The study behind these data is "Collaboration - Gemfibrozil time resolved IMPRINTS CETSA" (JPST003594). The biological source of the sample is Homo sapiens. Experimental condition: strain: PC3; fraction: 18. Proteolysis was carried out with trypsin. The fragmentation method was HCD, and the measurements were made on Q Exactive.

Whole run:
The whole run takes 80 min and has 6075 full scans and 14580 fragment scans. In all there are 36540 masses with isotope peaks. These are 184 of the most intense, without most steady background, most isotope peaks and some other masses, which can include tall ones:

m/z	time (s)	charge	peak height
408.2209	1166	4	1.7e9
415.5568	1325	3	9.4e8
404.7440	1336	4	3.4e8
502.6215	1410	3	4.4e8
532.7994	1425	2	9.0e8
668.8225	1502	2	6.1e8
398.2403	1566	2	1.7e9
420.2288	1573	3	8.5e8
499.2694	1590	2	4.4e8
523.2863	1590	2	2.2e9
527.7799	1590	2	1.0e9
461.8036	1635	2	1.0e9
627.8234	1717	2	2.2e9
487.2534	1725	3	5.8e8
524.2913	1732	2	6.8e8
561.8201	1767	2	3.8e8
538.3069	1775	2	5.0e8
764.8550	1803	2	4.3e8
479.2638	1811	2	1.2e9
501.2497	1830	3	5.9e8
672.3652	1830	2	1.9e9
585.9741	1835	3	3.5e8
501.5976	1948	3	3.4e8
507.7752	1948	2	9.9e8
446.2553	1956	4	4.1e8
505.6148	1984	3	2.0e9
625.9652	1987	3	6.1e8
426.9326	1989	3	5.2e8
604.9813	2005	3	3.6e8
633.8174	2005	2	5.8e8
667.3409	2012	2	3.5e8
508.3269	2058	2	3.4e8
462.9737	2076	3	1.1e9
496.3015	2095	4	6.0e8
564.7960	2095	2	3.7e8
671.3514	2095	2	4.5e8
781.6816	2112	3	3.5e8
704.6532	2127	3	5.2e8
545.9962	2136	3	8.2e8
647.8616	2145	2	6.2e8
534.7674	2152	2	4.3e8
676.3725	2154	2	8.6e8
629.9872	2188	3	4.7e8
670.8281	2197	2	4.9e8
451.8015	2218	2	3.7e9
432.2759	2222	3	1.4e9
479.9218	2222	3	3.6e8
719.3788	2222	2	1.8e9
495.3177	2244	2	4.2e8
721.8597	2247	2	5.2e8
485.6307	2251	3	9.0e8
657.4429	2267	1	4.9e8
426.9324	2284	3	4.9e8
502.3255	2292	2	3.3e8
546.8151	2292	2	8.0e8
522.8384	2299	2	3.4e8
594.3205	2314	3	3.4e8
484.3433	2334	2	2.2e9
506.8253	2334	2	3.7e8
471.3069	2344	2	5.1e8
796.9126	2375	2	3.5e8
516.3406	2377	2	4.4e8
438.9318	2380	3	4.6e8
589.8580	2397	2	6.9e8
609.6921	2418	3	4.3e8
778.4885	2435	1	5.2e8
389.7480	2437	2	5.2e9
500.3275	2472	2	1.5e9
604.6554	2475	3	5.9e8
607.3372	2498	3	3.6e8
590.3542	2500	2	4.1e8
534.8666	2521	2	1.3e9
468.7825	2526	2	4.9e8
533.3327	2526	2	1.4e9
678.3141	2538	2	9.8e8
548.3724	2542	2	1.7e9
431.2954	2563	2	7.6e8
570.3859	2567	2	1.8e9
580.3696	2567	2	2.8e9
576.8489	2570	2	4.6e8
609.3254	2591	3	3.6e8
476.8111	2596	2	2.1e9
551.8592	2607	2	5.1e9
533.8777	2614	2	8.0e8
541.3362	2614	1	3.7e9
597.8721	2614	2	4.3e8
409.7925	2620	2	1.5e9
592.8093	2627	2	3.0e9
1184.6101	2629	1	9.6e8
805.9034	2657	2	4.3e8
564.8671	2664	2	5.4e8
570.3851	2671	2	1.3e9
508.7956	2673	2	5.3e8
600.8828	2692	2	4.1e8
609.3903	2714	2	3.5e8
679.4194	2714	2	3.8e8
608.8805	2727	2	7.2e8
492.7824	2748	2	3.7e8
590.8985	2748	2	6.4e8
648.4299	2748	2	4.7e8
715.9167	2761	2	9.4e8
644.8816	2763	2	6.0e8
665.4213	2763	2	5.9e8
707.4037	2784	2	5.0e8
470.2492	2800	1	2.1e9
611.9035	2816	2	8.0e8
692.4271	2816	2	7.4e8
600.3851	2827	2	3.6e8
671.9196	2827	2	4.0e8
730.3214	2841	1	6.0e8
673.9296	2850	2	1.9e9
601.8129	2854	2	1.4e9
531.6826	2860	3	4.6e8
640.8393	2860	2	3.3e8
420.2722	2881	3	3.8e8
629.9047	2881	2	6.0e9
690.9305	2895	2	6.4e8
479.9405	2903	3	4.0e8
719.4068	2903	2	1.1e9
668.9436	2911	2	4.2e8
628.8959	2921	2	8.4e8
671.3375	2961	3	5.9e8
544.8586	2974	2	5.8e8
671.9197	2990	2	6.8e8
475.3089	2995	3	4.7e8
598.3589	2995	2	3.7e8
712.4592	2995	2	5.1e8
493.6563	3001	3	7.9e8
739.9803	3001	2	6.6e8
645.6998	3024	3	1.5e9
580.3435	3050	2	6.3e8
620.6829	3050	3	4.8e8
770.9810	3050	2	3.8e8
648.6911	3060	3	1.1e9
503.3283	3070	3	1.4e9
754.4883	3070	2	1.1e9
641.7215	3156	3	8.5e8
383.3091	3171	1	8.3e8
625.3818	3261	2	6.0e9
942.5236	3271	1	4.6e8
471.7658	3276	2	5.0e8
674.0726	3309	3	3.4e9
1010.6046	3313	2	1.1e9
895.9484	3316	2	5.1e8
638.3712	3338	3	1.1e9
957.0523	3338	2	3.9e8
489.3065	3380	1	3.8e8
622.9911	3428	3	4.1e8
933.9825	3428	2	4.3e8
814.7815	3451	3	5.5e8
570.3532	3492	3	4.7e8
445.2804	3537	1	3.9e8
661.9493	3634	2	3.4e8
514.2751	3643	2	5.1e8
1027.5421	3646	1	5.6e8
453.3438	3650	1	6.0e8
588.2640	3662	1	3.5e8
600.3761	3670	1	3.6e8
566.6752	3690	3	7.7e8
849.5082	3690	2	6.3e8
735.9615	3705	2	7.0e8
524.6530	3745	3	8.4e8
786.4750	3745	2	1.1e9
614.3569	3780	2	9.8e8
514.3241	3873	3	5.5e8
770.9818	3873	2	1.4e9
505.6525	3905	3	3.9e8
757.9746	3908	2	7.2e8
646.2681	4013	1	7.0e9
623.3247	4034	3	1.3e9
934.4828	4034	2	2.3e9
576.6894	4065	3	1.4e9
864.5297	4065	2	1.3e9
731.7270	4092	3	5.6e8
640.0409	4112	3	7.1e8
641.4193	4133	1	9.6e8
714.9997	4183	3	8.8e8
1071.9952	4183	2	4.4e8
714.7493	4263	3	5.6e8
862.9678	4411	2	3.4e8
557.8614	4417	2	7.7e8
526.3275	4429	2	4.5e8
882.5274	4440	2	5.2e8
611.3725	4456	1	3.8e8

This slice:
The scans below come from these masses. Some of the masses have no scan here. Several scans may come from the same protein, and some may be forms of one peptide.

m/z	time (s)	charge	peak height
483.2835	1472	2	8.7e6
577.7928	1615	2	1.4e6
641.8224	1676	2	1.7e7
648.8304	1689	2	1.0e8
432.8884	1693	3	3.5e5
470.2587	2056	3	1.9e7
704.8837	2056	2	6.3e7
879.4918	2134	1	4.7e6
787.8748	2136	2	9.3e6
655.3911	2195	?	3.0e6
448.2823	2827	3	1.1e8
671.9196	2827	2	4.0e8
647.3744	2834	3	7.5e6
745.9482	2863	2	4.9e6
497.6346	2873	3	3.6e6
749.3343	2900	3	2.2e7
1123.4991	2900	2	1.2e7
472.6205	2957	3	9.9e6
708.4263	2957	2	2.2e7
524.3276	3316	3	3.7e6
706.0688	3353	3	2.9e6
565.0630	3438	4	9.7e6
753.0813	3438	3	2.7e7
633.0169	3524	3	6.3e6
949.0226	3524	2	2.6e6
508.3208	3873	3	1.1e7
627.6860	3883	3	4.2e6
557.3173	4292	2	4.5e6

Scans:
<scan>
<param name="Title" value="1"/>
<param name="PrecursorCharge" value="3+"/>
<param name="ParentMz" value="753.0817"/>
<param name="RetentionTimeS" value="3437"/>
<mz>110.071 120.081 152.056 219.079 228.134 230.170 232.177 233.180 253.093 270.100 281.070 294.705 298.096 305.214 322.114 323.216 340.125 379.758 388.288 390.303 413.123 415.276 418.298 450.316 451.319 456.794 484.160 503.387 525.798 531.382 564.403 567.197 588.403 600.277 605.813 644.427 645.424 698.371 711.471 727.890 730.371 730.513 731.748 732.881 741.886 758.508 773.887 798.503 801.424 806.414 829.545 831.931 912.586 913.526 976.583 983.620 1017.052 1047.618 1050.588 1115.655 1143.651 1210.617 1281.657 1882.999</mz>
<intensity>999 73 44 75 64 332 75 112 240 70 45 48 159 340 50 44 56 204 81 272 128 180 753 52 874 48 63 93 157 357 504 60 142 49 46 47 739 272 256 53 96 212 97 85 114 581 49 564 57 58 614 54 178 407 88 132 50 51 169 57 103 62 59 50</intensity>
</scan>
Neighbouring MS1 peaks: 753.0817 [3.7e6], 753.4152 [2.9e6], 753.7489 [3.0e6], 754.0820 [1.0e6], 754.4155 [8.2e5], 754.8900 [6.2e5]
Peaks accounted for:
Imm-H: 110.071
Imm-F: 120.081
AM(ox) internal: 219.079
IGG internal: 228.134
HD internal: 253.093
C(cam)H-CO internal: 270.100
C(cam)H internal: 298.096
intact tag: 305.214
HDS-H2O internal: 322.114
HDS internal: 340.125
a1: 390.303
C(cam)HD internal: 413.123
b1: 418.298
y1: 451.319
AC(cam)HD internal: 484.160
a2: 503.387
y6^2: 525.798
b2: 531.382
y2: 564.403
b3: 588.403
y7^2: 605.813
b4: 645.424
y3: 711.471
b11^2: 730.371
a5: 730.513
parent-CH4SO^3: 731.748
b5: 758.508
b12^2: 773.887
y4: 798.503
b6: 829.545
b7-CH4SO: 912.586
y5: 913.526
b7: 976.583
b8-CH4SO: 983.620
b8: 1047.618
y6: 1050.588
b9-CH4SO: 1143.651
y7: 1210.617
y8: 1281.657
Top hit: (tmtpro)-LIGGLAM(ox)AC(cam)HDSFLK(tmtpro) (0.99)

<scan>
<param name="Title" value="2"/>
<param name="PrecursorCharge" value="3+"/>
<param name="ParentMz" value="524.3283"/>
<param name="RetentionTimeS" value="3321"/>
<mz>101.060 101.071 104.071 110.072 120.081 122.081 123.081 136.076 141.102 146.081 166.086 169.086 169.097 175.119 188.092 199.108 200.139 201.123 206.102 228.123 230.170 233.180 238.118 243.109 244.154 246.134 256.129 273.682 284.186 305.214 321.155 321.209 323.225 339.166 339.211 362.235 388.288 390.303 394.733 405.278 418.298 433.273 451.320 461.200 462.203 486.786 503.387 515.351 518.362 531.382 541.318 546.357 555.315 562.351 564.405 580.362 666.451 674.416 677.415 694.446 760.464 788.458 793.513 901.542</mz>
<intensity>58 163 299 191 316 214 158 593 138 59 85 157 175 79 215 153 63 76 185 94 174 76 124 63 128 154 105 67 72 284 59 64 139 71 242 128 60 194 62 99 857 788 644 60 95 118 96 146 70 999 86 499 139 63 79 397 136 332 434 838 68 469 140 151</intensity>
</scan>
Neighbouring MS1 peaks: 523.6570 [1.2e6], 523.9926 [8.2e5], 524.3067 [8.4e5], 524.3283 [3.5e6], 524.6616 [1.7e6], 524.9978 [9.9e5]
Peaks accounted for:
Imm-Y: 136.076
TP internal: 199.108
VT internal: 201.123
intact tag: 305.214
y3^2: 339.211
a1: 390.303
b1: 418.298
y1: 451.320
a2: 503.387
b2: 531.382
y2-H2O: 562.351
y2: 580.362
a3: 666.451
y3: 677.415
b3: 694.446
b4: 793.513
Top hit: (tmtpro)-LIYVTPEK(tmtpro) (0.95)

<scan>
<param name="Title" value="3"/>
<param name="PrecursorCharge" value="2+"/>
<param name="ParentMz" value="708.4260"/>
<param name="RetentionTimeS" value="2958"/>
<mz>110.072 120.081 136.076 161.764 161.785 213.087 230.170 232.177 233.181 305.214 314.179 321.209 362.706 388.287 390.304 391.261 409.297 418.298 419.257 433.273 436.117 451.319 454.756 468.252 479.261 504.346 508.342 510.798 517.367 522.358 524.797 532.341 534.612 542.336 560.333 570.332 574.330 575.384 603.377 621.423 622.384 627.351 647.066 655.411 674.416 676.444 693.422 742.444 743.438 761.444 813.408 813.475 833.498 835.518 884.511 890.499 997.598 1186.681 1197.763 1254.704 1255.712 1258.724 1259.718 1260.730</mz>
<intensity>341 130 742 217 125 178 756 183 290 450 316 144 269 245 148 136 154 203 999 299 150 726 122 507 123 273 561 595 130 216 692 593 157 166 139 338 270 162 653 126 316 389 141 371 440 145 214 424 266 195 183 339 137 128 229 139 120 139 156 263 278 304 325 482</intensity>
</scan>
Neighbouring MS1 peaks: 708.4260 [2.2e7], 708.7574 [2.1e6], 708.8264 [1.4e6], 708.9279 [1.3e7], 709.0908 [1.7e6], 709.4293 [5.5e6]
Peaks accounted for:
Imm-F: 120.081
intact tag: 305.214
a1: 391.261
b1: 419.257
y1: 451.319
a2: 504.346
y2: 508.342
b2: 532.341
a3: 575.384
b3: 603.377
y3: 655.411
b4: 674.416
y4: 742.444
b5-H2O: 743.438
b5: 761.444
y5: 813.475
y6: 884.511
b6-H2O: 890.499
y7: 997.598
Top hit: (tmtpro)-NLAASFGK(tmtpro) (0.99)

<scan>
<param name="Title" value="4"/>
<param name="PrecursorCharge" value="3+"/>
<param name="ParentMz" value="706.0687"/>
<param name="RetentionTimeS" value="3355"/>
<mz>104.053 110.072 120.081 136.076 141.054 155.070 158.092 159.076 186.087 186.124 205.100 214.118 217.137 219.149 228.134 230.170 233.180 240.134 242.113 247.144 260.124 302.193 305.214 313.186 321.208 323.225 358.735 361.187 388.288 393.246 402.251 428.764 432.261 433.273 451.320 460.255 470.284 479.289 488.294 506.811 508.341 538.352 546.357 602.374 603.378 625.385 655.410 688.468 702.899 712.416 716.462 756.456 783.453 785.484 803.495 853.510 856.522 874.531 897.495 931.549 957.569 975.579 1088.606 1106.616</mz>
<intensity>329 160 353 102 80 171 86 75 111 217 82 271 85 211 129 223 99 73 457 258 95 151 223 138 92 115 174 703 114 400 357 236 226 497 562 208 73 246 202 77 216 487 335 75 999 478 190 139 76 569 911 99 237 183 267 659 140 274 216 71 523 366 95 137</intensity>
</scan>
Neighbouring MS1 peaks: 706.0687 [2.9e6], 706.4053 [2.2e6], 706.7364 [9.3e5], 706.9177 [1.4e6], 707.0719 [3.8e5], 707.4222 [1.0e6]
Peaks accounted for:
Imm-M: 104.053
NA-CO internal: 158.092
SA internal: 159.076
NA internal: 186.087
LN internal: 228.134
SAT-H2O internal: 242.113
SAT internal: 260.124
intact tag: 305.214
b1: 433.273
y1: 451.320
y2: 538.352
b2: 546.357
b3: 603.378
y3: 625.385
a4: 688.468
y4: 712.416
b4: 716.462
y5: 783.453
b5-H2O: 785.484
b5: 803.495
b6-H2O: 856.522
b6: 874.531
y6: 897.495
b7-H2O: 957.569
b7: 975.579
b8-H2O: 1088.606
b8: 1106.616
Top hit: (tmtpro)-QLGISATMLNASSSK(tmtpro) (0.99)

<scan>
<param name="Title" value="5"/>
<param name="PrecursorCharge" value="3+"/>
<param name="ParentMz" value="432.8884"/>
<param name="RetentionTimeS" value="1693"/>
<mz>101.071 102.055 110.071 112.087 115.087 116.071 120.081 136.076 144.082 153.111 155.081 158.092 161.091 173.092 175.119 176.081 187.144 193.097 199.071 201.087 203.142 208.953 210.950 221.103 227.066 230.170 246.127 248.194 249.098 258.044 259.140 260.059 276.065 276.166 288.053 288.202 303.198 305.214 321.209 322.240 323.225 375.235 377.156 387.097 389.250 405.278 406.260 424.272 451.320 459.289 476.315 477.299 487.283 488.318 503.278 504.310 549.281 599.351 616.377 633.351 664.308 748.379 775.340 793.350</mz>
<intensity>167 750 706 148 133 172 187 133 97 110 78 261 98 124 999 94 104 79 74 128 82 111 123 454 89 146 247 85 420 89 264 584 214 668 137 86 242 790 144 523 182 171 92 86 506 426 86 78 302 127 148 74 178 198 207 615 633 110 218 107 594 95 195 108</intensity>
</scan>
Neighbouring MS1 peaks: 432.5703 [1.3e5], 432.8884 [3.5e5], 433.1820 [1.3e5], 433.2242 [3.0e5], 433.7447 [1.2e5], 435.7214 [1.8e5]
Peaks accounted for:
Imm-Q: 101.071
Imm-E: 102.055
Imm-R-NH3: 112.087
y1-NH3: 158.092
y1: 175.119
y2-NH3: 259.140
y2: 276.166
intact tag: 305.214
y3: 389.250
a1: 405.278
a2: 476.315
b2-NH3: 487.283
b2: 504.310
y4: 549.281
b3: 633.351
y5: 664.308
b4: 748.379
y6-H2O: 775.340
y6: 793.350
Top hit: (tmtpro)-QAEDC(cam)ITR (0.99)

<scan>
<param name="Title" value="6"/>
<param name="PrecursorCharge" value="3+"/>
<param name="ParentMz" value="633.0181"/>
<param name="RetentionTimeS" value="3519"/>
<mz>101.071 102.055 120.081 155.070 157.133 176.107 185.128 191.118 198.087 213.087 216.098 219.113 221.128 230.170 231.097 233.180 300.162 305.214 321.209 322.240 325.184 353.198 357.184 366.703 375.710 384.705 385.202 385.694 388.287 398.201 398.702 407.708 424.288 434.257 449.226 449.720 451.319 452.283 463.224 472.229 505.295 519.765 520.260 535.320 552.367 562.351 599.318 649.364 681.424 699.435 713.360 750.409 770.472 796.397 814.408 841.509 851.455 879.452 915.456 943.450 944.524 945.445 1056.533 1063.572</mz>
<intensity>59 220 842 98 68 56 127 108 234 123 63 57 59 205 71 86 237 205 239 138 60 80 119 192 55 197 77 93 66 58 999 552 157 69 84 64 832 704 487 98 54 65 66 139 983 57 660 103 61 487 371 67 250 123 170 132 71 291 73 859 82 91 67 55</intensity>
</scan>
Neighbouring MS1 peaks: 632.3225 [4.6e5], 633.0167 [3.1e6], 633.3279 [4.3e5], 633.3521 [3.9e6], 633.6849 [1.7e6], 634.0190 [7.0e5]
Peaks accounted for:
Imm-E: 102.055
Imm-F: 120.081
LA-CO internal: 157.133
LA internal: 185.128
AF-CO internal: 191.118
NT-H2O internal: 198.087
TE-H2O internal: 213.087
NT internal: 216.098
AF internal: 219.113
TE internal: 231.097
intact tag: 305.214
a1: 424.288
y1: 451.319
b1: 452.283
b2-CH4SO: 535.320
y2: 552.367
b2: 599.318
b3-CH4SO: 649.364
y3-H2O: 681.424
y3: 699.435
b3: 713.360
b4-CH4SO: 750.409
y4: 770.472
b4-H2O: 796.397
b4: 814.408
y5: 841.509
b5-CH4SO: 879.452
a5: 915.456
b5: 943.450
b6: 1056.533
b7-CH4SO: 1063.572
Top hit: (tmtpro)-FM(ox)NTELAAFTK(tmtpro) (0.99)

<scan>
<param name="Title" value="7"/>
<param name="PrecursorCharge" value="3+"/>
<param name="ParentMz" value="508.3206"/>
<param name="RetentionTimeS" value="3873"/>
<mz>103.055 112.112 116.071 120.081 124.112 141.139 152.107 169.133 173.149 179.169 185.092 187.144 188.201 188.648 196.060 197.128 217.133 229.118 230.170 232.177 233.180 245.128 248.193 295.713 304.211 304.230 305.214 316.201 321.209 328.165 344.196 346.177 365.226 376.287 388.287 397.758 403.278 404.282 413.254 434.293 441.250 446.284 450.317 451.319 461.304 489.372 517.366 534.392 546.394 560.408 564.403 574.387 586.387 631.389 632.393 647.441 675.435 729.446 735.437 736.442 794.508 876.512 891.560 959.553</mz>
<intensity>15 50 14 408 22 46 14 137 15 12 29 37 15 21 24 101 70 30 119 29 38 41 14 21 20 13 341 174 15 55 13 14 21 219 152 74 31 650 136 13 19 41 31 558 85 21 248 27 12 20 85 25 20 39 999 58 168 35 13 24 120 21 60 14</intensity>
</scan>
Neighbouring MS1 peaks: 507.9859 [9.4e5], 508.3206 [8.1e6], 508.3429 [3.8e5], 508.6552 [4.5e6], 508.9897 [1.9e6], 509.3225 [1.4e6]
Peaks accounted for:
Imm-F: 120.081
T(-h2o)L-CO internal: 169.133
T(-h2o)L internal: 197.128
PF-CO internal: 217.133
PF internal: 245.128
intact tag: 305.214
PFT(-h2o) internal: 328.165
FT(-h2o)L internal: 344.196
y4^2: 397.758
y1-NH3: 434.293
LPFT(-h2o) internal: 441.250
y5^2: 446.284
y1: 451.319
y2-H2O: 546.394
y2: 564.403
b3: 632.393
y3: 647.441
b4: 729.446
y4: 794.508
b5: 876.512
y5: 891.560
b6: 959.553
Top hit: (tmtpro)-DVLPFT(-h2o)LK(tmtpro) (0.85)

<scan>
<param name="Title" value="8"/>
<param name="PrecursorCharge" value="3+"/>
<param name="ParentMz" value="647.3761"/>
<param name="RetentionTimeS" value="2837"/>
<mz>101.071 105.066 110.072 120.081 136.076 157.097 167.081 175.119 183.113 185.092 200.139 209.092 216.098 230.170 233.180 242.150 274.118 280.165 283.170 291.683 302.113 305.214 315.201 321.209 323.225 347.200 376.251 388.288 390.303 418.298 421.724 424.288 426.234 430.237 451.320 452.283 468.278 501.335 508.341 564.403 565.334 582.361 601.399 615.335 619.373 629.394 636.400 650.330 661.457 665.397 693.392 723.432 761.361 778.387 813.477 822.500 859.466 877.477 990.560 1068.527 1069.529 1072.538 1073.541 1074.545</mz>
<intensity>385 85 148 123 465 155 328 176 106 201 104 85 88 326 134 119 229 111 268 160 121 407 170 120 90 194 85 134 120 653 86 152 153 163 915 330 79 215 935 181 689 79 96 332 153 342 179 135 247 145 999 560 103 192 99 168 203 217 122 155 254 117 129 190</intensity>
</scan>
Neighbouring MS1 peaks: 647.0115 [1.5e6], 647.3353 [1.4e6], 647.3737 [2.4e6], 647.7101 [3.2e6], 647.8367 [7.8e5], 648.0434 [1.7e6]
Peaks accounted for:
Imm-Q: 101.071
PS-CO internal: 157.097
PS-H2O internal: 167.081
PS internal: 185.092
SQ internal: 216.098
LQ internal: 242.150
intact tag: 305.214
a1: 390.303
b1: 418.298
QPSL internal: 426.234
y1: 451.320
b2-CH4SO: 501.335
y2: 508.341
b2: 565.334
y3-NH3: 619.373
b3-CH4SO: 629.394
y3: 636.400
a3: 665.397
b3: 693.392
y4: 723.432
b5-CH4SO: 813.477
y5: 822.500
b5-H2O: 859.466
b5: 877.477
b6: 990.560
Top hit: (tmtpro)-LM(ox)QPSLQVSQGK(tmtpro) (0.99)

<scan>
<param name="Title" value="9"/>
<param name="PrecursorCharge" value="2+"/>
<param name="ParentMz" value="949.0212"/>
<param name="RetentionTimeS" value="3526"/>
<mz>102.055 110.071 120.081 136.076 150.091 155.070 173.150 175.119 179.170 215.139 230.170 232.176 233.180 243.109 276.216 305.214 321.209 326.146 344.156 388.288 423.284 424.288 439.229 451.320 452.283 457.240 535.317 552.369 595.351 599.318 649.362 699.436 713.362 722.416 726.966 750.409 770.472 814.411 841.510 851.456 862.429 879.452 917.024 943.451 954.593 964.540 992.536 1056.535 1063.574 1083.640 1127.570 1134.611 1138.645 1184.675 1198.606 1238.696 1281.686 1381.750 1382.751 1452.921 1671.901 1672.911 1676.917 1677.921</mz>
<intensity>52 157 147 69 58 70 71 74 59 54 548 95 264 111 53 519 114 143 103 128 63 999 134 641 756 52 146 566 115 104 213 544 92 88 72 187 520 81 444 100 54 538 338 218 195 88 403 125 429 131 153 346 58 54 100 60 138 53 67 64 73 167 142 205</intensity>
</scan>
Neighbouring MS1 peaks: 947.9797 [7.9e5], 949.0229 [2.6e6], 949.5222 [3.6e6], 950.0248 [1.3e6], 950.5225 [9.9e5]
The same neutral mass as scan 6, in a different charge state and at about the same time. Recurring here: that scan's b4, b5, b6, y1, y2, y3, y4 and y5.
Peaks accounted for:
Imm-E: 102.055
Imm-F: 120.081
intact tag: 305.214
a1: 424.288
y1: 451.320
b1: 452.283
b2-CH4SO: 535.317
y2: 552.369
b2: 599.318
b3-CH4SO: 649.362
y3: 699.436
b3: 713.362
b4-CH4SO: 750.409
y4: 770.472
b4: 814.411
y5: 841.510
b5-CH4SO: 879.452
parent-CH4SO^2: 917.024
b5: 943.451
y6: 954.593
b6-CH4SO: 992.536
b6: 1056.535
b7-CH4SO: 1063.574
y7: 1083.640
b7: 1127.570
b8-CH4SO: 1134.611
y8: 1184.675
b8: 1198.606
b9-CH4SO: 1281.686
Top hit: (tmtpro)-FM(ox)NTELAAFTK(tmtpro) (0.99)

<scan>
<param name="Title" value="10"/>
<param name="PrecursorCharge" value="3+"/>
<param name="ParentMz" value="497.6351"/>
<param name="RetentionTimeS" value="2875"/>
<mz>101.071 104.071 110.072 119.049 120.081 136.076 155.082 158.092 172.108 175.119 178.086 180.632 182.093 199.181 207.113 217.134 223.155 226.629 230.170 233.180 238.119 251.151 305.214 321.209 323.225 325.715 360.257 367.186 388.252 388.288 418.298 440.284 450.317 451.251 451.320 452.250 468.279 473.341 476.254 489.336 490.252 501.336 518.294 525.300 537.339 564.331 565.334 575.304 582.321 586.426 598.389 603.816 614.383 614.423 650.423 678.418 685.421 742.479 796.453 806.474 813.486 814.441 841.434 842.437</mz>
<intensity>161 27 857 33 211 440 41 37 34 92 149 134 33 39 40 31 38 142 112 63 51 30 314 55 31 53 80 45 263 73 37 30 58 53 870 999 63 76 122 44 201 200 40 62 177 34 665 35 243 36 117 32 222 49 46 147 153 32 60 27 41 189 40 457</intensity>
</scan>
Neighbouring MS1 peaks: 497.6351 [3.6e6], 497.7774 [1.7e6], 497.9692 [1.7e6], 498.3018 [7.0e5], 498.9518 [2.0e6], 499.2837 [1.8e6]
Peaks accounted for:
Imm-Q: 101.071
Imm-Y: 136.076
intact tag: 305.214
y1: 451.320
b1: 452.250
IQAY internal: 476.254
b2-CH4SO: 501.336
a2: 537.339
b2: 565.334
y2: 614.383
b3-CH4SO: 614.423
a3: 650.423
b3: 678.418
y3: 685.421
b4-CH4SO: 742.479
y4-NH3: 796.453
b4: 806.474
y4: 813.486
Top hit: (tmtpro)-M(ox)LIQAYK(tmtpro) (0.99)

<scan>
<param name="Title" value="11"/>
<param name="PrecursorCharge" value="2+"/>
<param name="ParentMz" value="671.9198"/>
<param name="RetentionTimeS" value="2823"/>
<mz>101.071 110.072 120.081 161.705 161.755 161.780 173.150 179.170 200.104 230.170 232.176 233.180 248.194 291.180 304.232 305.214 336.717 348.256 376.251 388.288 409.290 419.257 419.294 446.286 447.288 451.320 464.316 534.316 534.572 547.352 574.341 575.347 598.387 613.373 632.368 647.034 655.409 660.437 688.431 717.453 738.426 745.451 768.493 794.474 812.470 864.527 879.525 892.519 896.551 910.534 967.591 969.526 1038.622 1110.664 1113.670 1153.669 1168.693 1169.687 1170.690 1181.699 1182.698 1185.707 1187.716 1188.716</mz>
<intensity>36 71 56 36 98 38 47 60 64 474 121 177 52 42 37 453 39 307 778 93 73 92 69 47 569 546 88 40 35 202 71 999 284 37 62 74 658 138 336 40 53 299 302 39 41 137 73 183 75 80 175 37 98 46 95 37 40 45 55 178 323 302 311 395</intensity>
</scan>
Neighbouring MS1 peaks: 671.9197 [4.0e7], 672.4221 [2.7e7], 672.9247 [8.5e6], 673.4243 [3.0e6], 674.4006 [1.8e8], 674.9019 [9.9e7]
Peaks accounted for:
Imm-Q: 101.071
Imm-F: 120.081
AQ internal: 200.104
intact tag: 305.214
a1: 348.256
b1: 376.251
a2: 419.294
b2: 447.288
y1: 451.320
a3: 547.352
b3: 575.347
y2: 598.387
y3: 655.409
a4: 660.437
b4: 688.431
a5: 717.453
b5: 745.451
y4: 768.493
a6: 864.527
y5-NH3: 879.525
b6: 892.519
y5: 896.551
y6: 967.591
Top hit: (tmtpro)-AAQLGFK(tmtpro) (0.99)

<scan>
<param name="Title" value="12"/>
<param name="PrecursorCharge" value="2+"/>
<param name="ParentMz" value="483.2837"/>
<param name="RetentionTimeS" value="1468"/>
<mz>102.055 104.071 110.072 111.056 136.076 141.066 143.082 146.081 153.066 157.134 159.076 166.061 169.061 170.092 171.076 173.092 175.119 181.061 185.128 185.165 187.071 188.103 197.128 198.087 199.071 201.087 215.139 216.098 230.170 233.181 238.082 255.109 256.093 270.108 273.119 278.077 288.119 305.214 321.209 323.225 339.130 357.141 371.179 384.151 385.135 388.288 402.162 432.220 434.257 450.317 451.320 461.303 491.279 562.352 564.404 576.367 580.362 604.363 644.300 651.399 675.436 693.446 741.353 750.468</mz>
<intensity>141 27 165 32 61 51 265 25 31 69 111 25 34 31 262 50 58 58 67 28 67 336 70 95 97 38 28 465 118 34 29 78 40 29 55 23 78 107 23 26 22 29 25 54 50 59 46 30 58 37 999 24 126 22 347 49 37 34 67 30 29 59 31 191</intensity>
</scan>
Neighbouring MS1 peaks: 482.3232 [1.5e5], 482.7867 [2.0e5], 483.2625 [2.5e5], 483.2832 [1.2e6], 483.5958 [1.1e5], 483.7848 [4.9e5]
Peaks accounted for:
Imm-E: 102.055
b2-H2O: 141.066
b2: 159.076
GE-H2O internal: 169.061
GE internal: 187.071
a3: 188.103
b3-H2O: 198.087
b3: 216.098
b4-H2O: 255.109
b4: 273.119
intact tag: 305.214
b5-H2O: 384.151
b5: 402.162
y1: 451.320
y2: 564.404
y3-H2O: 675.436
y3: 693.446
y4: 750.468
Top hit: ASGGEIK(tmtpro) (0.98)

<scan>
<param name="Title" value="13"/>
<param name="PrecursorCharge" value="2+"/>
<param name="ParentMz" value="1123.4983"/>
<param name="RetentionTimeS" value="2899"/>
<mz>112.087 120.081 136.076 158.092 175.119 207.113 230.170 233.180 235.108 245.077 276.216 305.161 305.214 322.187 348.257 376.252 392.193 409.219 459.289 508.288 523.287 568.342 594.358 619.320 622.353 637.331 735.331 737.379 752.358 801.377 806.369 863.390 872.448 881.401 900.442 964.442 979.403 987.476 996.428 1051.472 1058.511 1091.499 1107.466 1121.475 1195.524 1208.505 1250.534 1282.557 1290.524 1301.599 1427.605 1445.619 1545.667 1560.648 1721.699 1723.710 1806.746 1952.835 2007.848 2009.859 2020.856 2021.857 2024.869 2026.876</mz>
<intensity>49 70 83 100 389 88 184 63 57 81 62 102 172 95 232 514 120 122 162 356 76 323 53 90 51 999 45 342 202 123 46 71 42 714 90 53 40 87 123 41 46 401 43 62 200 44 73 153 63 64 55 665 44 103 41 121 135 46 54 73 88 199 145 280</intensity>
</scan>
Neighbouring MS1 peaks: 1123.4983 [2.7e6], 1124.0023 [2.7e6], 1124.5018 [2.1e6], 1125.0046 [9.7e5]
Peaks accounted for:
Imm-R-NH3: 112.087
Imm-F: 120.081
Imm-Y: 136.076
y1-NH3: 158.092
y1: 175.119
SF-CO internal: 207.113
SF internal: 235.108
DE internal: 245.077
y2-NH3: 305.161
intact tag: 305.214
y2: 322.187
a1: 348.257
b1: 376.252
y3-NH3: 392.193
y3: 409.219
b2-CH4SO: 459.289
y4: 508.288
b2: 523.287
y5-H2O: 619.320
b3-CH4SO: 622.353
y5: 637.331
y6-NH3: 735.331
b4-CH4SO: 737.379
y6: 752.358
b4: 801.377
y7-H2O: 863.390
y7: 881.401
b5-CH4SO: 900.442
b5: 964.442
y8-NH3: 979.403
b6-CH4SO: 987.476
y8: 996.428
b6: 1051.472
b7-CH4SO: 1058.511
parent-CH4SO^2: 1091.499
y9-NH3: 1107.466
y10: 1195.524
y11: 1282.557
b9-CH4SO: 1301.599
y12-H2O: 1427.605
y12: 1445.619
b11-CH4SO: 1545.667
y13: 1560.648
y14: 1723.710
y15-CH4SO: 1806.746
Top hit: (tmtpro)-AM(ox)YDYSAQDEDEVSFR (0.99)

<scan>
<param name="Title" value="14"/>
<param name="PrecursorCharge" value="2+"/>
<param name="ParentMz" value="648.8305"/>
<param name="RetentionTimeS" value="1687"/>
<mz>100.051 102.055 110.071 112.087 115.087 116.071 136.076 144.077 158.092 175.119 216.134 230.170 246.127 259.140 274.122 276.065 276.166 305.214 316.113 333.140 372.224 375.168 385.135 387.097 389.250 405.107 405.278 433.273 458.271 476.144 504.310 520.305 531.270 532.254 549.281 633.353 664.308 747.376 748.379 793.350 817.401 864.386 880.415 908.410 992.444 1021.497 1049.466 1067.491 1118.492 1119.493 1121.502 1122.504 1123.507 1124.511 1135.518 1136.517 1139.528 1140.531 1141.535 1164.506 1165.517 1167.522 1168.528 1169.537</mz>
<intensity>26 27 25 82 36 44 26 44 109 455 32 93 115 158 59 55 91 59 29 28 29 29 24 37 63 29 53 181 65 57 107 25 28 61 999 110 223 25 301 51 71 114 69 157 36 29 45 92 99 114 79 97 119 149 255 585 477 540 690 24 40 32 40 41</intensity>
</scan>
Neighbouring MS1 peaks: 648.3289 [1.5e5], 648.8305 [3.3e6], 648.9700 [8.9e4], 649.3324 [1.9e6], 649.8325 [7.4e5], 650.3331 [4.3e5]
The same neutral mass as scan 5, at another charge and at about the same time. Recurring here: that scan's b3, b4, y1, y2, y3, y4, y5 and y6.
Peaks accounted for:
Imm-E: 102.055
Imm-R-NH3: 112.087
y1-NH3: 158.092
y1: 175.119
C(cam)I-CO internal: 246.127
y2-NH3: 259.140
C(cam)I internal: 274.122
DC(cam) internal: 276.065
y2: 276.166
intact tag: 305.214
AED internal: 316.113
y3-NH3: 372.224
C(cam)IT internal: 375.168
EDC(cam)-H2O internal: 387.097
y3: 389.250
EDC(cam) internal: 405.107
a1: 405.278
b1: 433.273
AEDC(cam) internal: 476.144
b2: 504.310
y4-H2O: 531.270
y4-NH3: 532.254
y4: 549.281
b3: 633.353
y5: 664.308
b4: 748.379
y6: 793.350
y7: 864.386
a5: 880.415
b5: 908.410
b6: 1021.497
Top hit: (tmtpro)-QAEDC(cam)ITR (0.99)

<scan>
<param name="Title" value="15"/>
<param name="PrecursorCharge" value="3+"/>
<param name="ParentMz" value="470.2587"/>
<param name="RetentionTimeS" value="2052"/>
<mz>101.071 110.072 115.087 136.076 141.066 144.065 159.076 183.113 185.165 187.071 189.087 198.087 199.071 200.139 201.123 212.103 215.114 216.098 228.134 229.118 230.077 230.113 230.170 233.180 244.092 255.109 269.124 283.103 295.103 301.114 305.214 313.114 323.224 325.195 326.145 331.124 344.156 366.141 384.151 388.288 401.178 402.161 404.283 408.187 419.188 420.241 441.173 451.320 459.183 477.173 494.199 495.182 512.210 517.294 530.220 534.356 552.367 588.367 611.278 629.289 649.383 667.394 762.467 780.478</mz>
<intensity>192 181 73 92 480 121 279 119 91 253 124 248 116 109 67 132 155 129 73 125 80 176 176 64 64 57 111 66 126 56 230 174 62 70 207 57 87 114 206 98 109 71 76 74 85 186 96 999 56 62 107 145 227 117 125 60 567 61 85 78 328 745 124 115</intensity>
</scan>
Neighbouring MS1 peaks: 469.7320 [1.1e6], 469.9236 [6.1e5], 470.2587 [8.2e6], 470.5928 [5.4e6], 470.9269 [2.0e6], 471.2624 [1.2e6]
Peaks accounted for:
Imm-Q: 101.071
a2: 159.076
b2: 187.071
QV-CO internal: 200.139
ID-CO internal: 201.123
TQ-H2O internal: 212.103
a3: 216.098
QV internal: 228.134
ID internal: 229.118
DGG internal: 230.077
TQ internal: 230.113
b3: 244.092
b4-H2O: 283.103
b4: 301.114
intact tag: 305.214
y3-H2O^2: 325.195
DGGT internal: 331.124
GGTQ internal: 344.156
b5-H2O: 384.151
b5: 402.161
y1: 451.320
b6-H2O: 512.210
b6: 530.220
y2-H2O: 534.356
y2: 552.367
b7-H2O: 611.278
b7: 629.289
y3-H2O: 649.383
y3: 667.394
y4-H2O: 762.467
y4: 780.478
Top hit: ADGGTQVIDTK(tmtpro) (0.99)

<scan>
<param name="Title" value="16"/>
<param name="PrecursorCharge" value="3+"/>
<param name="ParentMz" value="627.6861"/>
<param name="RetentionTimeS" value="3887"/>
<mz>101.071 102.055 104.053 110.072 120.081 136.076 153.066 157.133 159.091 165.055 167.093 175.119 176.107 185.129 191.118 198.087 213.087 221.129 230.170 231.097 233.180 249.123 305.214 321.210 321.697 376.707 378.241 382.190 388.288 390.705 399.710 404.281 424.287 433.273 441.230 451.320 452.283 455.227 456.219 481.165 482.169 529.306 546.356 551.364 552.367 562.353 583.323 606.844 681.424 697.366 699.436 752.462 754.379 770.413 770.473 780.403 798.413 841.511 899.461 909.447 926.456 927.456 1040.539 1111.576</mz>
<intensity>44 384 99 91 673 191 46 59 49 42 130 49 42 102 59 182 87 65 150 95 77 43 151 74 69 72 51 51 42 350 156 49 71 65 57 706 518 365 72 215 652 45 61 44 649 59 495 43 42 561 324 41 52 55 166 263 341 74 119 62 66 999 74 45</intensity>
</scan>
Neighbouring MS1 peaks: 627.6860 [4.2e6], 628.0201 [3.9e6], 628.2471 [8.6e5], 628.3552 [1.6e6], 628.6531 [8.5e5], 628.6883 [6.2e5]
Against scan 9, this peptide measures about 15.99 Da lighter. Shared peaks include scan 9's b1, y1, y2, y3, y4 and y5. Moved by the same mass: that scan's b2 to 583.323, b3 to 697.366, b4 to 798.413, b5 to 927.456, b6 to 1040.539.
Peaks accounted for:
Imm-E: 102.055
Imm-M: 104.053
Imm-F: 120.081
LA-CO internal: 157.133
LA internal: 185.129
TE-H2O internal: 213.087
FT-CO internal: 221.129
TE internal: 231.097
FT internal: 249.123
intact tag: 305.214
a1: 424.287
y1: 451.320
b1: 452.283
y2: 552.367
b2: 583.323
y3-H2O: 681.424
b3: 697.366
y3: 699.436
y4-H2O: 752.462
a4: 770.413
y4: 770.473
b4-H2O: 780.403
b4: 798.413
y5: 841.511
a5: 899.461
b5-H2O: 909.447
b5: 927.456
b6: 1040.539
b7: 1111.576
Top hit: (tmtpro)-FMNTELAAFTK(tmtpro) (0.99)

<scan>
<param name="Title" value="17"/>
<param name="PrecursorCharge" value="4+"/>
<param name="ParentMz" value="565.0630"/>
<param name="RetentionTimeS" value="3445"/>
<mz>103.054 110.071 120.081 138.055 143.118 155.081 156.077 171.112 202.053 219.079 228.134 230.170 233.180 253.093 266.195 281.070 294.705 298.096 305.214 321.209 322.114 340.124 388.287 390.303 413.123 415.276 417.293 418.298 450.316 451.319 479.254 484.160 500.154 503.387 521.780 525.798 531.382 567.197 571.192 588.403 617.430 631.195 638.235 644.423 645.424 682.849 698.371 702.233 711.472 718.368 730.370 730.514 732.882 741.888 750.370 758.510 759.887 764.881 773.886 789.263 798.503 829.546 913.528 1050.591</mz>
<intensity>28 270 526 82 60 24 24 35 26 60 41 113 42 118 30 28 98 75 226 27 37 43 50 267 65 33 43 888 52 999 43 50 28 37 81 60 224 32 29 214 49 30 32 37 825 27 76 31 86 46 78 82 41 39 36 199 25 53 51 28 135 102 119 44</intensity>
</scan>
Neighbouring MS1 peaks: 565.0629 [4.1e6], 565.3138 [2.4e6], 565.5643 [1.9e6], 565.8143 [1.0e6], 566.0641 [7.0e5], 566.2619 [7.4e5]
Same neutral mass as scan 1, at another charge and at about the same time. Recurring here: that scan's b11^2, b12^2, y1, y3, y4, y5, y6 and y6^2.
Peaks accounted for:
Imm-H: 110.071
Imm-F: 120.081
IG-CO internal: 143.118
IG internal: 171.112
AM(ox) internal: 219.079
IGG internal: 228.134
HD internal: 253.093
C(cam)H internal: 298.096
intact tag: 305.214
HDS-H2O internal: 322.114
HDS internal: 340.124
a1: 390.303
C(cam)HD internal: 413.123
b1: 418.298
y1: 451.319
AC(cam)HD internal: 484.160
C(cam)HDS internal: 500.154
a2: 503.387
y6^2: 525.798
b2: 531.382
b3: 588.403
a4: 617.430
b4: 645.424
y3: 711.472
y10-CH4SO^2: 718.368
b11^2: 730.370
a5: 730.514
y10^2: 750.370
b5: 758.510
b12-H2O^2: 764.881
b12^2: 773.886
y4: 798.503
b6: 829.546
y5: 913.528
y6: 1050.591
Top hit: (tmtpro)-LIGGLAM(ox)AC(cam)HDSFLK(tmtpro) (0.99)

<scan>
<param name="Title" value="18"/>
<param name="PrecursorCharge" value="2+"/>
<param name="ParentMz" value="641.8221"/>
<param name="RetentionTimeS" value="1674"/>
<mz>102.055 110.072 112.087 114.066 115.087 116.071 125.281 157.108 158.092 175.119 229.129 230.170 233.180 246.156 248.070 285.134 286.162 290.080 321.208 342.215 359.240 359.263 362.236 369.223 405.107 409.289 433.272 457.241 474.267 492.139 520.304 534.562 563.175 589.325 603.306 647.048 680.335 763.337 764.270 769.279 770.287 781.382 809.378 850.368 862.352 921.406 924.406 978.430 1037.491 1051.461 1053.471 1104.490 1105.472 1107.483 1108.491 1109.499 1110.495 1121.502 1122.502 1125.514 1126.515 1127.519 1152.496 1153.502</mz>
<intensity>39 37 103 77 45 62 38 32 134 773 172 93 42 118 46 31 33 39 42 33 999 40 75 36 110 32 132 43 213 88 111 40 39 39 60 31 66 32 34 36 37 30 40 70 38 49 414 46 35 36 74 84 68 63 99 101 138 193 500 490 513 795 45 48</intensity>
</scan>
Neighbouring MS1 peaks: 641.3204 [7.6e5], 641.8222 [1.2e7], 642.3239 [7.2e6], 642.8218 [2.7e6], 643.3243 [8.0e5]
Peaks accounted for:
Imm-E: 102.055
Imm-R-NH3: 112.087
y1-H2O: 157.108
y1-NH3: 158.092
y1: 175.119
y2-NH3: 229.129
y2: 246.156
SC(cam) internal: 248.070
C(cam)E internal: 290.080
y3-NH3: 342.215
y3: 359.240
b1: 362.236
C(cam)ED internal: 405.107
b2: 433.272
y4-NH3: 457.241
y4: 474.267
SC(cam)ED internal: 492.139
b3: 520.304
y5: 603.306
b4: 680.335
y6: 763.337
a5: 781.382
b5: 809.378
y7: 850.368
y8: 921.406
b6: 924.406
b7: 1037.491
Top hit: (tmtpro)-GASC(cam)EDIAR (0.99)

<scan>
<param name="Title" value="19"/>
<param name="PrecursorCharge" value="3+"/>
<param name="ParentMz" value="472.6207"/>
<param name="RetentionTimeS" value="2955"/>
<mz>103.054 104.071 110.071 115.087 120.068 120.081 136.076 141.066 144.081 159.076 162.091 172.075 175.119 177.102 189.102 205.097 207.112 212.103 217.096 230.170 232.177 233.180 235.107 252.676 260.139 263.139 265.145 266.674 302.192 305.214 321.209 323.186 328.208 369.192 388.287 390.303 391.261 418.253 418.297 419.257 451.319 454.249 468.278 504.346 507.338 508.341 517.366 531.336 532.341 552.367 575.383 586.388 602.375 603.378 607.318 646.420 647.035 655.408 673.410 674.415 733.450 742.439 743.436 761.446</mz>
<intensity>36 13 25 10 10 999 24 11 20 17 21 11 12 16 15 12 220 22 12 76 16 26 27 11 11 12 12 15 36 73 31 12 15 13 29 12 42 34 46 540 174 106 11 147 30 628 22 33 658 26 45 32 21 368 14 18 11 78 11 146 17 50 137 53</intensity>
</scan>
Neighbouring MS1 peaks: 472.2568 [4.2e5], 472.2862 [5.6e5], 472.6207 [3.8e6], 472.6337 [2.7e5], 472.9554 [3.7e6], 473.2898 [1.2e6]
Same neutral mass as scan 3, at another charge and at about the same time. Recurring here: scan 3's b2, b3, b4, b5, y1, y2, y3 and y4.
Peaks accounted for:
Imm-F: 120.081
AS-H2O internal: 141.066
AS internal: 159.076
FG-CO internal: 177.102
FG internal: 205.097
SF-CO internal: 207.112
SF-H2O internal: 217.096
SF internal: 235.107
intact tag: 305.214
y3^2: 328.208
a1: 391.261
b1: 419.257
y1: 451.319
a2: 504.346
y2: 508.341
b2: 532.341
a3: 575.383
b3: 603.378
a4: 646.420
y3: 655.408
b4: 674.415
a5: 733.450
y4: 742.439
b5-H2O: 743.436
b5: 761.446
Top hit: (tmtpro)-NLAASFGK(tmtpro) (0.99)

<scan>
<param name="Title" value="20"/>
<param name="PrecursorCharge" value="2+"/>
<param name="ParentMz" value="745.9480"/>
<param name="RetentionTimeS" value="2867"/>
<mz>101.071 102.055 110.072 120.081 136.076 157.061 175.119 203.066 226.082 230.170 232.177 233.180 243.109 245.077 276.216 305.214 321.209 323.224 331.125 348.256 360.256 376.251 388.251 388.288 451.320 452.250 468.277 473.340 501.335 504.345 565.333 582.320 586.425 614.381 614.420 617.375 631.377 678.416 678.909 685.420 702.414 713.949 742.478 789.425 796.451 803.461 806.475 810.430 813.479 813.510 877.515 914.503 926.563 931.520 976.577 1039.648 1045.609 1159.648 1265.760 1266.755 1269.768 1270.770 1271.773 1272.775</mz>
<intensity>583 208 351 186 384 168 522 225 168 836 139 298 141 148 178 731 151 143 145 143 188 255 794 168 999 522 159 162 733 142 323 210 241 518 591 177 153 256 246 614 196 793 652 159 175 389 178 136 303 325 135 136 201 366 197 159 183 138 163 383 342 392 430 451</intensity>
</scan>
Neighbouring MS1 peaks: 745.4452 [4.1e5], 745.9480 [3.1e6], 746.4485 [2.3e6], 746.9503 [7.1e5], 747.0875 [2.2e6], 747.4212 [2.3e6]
The same neutral mass as scan 10, at another charge and at about the same time. Shared peaks include that scan's b1, b2, b3, b4, y1, y2, y3 and y4.
Peaks accounted for:
Imm-Q: 101.071
Imm-Y: 136.076
intact tag: 305.214
y1: 451.320
b1: 452.250
b2-CH4SO: 501.335
b2: 565.333
y2: 614.381
b3-CH4SO: 614.420
b3: 678.416
y3: 685.420
parent-CH4SO^2: 713.949
b4-CH4SO: 742.478
y4-NH3: 796.451
b4: 806.475
y4: 813.479
b5-CH4SO: 813.510
b5: 877.515
y5: 926.563
b6-CH4SO: 976.577
y6: 1039.648
Top hit: (tmtpro)-M(ox)LIQAYK(tmtpro) (0.99)

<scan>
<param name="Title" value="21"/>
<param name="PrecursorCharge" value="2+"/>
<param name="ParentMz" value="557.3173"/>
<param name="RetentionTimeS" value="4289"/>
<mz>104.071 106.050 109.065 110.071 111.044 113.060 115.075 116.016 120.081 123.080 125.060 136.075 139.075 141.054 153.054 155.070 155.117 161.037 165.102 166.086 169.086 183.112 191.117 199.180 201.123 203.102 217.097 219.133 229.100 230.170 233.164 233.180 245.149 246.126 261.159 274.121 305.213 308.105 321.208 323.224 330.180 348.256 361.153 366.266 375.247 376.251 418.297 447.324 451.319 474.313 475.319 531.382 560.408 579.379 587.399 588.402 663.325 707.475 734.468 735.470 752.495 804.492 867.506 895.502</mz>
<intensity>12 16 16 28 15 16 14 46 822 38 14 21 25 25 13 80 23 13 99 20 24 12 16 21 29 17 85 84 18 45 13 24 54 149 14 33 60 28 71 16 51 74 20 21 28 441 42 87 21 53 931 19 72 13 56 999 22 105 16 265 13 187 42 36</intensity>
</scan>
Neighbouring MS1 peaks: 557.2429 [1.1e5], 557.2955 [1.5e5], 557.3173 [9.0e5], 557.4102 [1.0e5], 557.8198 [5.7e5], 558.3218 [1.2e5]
Peaks accounted for:
y1: 106.050
Imm-F: 120.081
y2-H2O: 201.123
y2: 219.133
LF-CO internal: 233.164
C(cam)L-CO internal: 246.126
LF internal: 261.159
C(cam)L internal: 274.121
intact tag: 305.213
FC(cam) internal: 308.105
a1: 348.256
y3-H2O: 361.153
b1: 376.251
a2: 447.324
b2: 475.319
a3: 560.408
b3: 588.402
a4: 707.475
b4: 735.470
a5: 867.506
b5: 895.502
Top hit: (tmtpro)-AVLFC(cam)LS (0.65) / (tmtpro)-AVIFC(cam)LS (0.35)
I/L variants: identical fragment masses.

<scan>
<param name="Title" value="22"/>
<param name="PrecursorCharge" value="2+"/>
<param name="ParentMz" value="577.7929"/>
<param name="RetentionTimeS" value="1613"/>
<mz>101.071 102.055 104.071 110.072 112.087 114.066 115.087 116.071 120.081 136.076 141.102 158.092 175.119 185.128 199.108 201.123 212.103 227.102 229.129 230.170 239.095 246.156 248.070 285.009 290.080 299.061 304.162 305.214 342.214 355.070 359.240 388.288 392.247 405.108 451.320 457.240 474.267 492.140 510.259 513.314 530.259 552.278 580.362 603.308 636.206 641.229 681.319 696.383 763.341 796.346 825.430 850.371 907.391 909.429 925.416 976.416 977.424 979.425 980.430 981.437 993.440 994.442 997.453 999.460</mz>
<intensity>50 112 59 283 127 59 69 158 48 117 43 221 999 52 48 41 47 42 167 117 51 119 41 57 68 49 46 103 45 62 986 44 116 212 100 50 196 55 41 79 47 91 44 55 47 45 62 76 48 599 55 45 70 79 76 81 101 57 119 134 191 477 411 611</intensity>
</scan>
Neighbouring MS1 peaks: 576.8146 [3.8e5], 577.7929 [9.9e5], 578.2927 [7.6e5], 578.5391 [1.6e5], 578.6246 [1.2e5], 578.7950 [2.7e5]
Compared with scan 18, this peptide measures about 128.06 Da lighter. Recurring here: scan 18's y1, y2, y3, y4, y5 and y6. Moved by the same mass: scan 18's b3 to 392.247 (b1 here), b4 to 552.278 (b2 here), b5 to 681.319 (b3 here), b6 to 796.346 (b4 here), b7 to 909.429 (b5 here).
Peaks accounted for:
Imm-E: 102.055
Imm-R-NH3: 112.087
y1-NH3: 158.092
y1: 175.119
IA internal: 185.128
y2-NH3: 229.129
y2: 246.156
C(cam)E internal: 290.080
intact tag: 305.214
y3-NH3: 342.214
y3: 359.240
b1: 392.247
C(cam)ED internal: 405.108
y4-NH3: 457.240
y4: 474.267
b2: 552.278
y5: 603.308
b3: 681.319
y6: 763.341
b4: 796.346
b5: 909.429
Top hit: (tmtpro)-SC(cam)EDIAR (0.99)

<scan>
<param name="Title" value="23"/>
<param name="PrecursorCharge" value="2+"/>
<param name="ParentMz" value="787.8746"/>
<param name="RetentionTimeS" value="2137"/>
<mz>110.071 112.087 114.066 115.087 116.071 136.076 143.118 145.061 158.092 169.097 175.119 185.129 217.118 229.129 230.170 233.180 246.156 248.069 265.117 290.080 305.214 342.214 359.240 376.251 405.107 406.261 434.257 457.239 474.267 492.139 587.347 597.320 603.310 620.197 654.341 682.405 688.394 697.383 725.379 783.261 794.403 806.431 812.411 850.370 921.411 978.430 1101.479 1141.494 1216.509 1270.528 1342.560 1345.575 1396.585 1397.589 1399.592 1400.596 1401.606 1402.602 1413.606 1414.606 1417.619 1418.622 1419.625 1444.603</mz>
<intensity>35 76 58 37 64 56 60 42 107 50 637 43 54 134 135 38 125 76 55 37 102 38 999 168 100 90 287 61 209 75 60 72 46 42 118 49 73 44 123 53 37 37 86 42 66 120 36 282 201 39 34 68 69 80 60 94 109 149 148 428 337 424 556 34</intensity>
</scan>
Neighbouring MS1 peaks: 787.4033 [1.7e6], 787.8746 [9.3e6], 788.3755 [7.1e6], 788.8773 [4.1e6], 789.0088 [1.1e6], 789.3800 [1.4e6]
Compared with scan 18, this peptide measures about 292.11 Da heavier. Recurring here: scan 18's y1, y2, y3, y4, y5, y7 and y8. Shifted by that mass: that scan's b1 to 654.341 (b3 here), b2 to 725.379 (b4 here), b3 to 812.411 (b5 here), b5 to 1101.479 (b7 here), b6 to 1216.509 (b8 here).
Peaks accounted for:
Imm-R-NH3: 112.087
Imm-Y: 136.076
y1-NH3: 158.092
y1: 175.119
IA internal: 185.129
y2-NH3: 229.129
y2: 246.156
SC(cam) internal: 248.069
C(cam)E internal: 290.080
intact tag: 305.214
y3-NH3: 342.214
y3: 359.240
C(cam)ED internal: 405.107
a1: 406.261
b1: 434.257
y4-NH3: 457.239
y4: 474.267
SC(cam)ED internal: 492.139
b2: 597.320
y5: 603.310
b3: 654.341
a4: 697.383
b4: 725.379
b5-H2O: 794.403
b5: 812.411
y7: 850.370
y8: 921.411
y9: 978.430
b7: 1101.479
y10: 1141.494
b8: 1216.509
Top hit: (tmtpro)-EYGASC(cam)EDIAR (0.99)

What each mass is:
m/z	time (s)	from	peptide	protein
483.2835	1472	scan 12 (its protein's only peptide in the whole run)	ASGGEIK(tmtpro)	LIMA1 (rests on one peptide)
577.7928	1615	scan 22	(tmtpro)-SC(cam)EDIAR	DLD
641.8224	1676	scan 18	(tmtpro)-GASC(cam)EDIAR	DLD
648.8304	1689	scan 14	(tmtpro)-QAEDC(cam)ITR	LANCL1
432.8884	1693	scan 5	(tmtpro)-QAEDC(cam)ITR	LANCL1
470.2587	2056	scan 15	ADGGTQVIDTK(tmtpro)	DLD
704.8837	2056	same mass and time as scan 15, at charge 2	ADGGTQVIDTK(tmtpro)	DLD
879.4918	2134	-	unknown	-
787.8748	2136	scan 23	(tmtpro)-EYGASC(cam)EDIAR	DLD
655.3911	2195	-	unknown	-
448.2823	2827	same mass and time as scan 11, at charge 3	(tmtpro)-AAQLGFK(tmtpro)	DLD
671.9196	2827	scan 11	(tmtpro)-AAQLGFK(tmtpro)	DLD
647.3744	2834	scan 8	(tmtpro)-LM(ox)QPSLQVSQGK(tmtpro)	LANCL1
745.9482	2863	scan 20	(tmtpro)-M(ox)LIQAYK(tmtpro)	LANCL1
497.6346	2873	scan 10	(tmtpro)-M(ox)LIQAYK(tmtpro)	LANCL1
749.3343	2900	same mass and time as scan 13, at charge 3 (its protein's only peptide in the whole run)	(tmtpro)-AM(ox)YDYSAQDEDEVSFR	NEBL (or a close relative) (rests on one peptide)
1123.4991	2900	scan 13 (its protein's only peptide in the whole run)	(tmtpro)-AM(ox)YDYSAQDEDEVSFR	NEBL (or a close relative) (rests on one peptide)
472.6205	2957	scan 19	(tmtpro)-NLAASFGK(tmtpro)	DLD
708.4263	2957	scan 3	(tmtpro)-NLAASFGK(tmtpro)	DLD
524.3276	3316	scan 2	(tmtpro)-LIYVTPEK(tmtpro)	RECQL (or a close relative)
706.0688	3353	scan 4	(tmtpro)-QLGISATMLNASSSK(tmtpro)	RECQL
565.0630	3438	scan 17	(tmtpro)-LIGGLAM(ox)AC(cam)HDSFLK(tmtpro)	S100A11
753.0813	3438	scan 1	(tmtpro)-LIGGLAM(ox)AC(cam)HDSFLK(tmtpro)	S100A11
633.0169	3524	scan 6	(tmtpro)-FM(ox)NTELAAFTK(tmtpro)	S100A11
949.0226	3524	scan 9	(tmtpro)-FM(ox)NTELAAFTK(tmtpro)	S100A11
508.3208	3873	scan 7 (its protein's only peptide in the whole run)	(tmtpro)-DVLPFT(-h2o)LK(tmtpro)	RIN2 (rests on one peptide)
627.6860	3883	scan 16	(tmtpro)-FMNTELAAFTK(tmtpro)	S100A11
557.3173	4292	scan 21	(tmtpro)-AVLFC(cam)LS (I or L uncertain)	CFL1 (or a close relative)

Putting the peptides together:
- Scans 1, 6, 9, 16 and 17: 2 peptides of Protein S100-A11 (S100A11, P31949). These scans cover residues 42-52 and 83-97 of its 105 residues.
- Scans 2 and 4: 2 peptides of ATP-dependent DNA helicase Q1 (RECQL, P46063). These scans cover residues 153-167 and 186-193 of its 649 residues. 1 of the peptides could also come from a close relative.
- Scans 3, 11, 15, 18, 19, 22 and 23: 6 peptides of Dihydrolipoyl dehydrogenase, mitochondrial (DLD, P09622). These scans cover residues 60-66, 167-177, 472-482 and 498-505 of its 509 residues.
- Scans 5, 8, 10, 14 and 20: 3 peptides of Glutathione S-transferase LANCL1 (LANCL1, O43813). These scans cover residues 129-136, 228-239 and 285-291 of its 399 residues.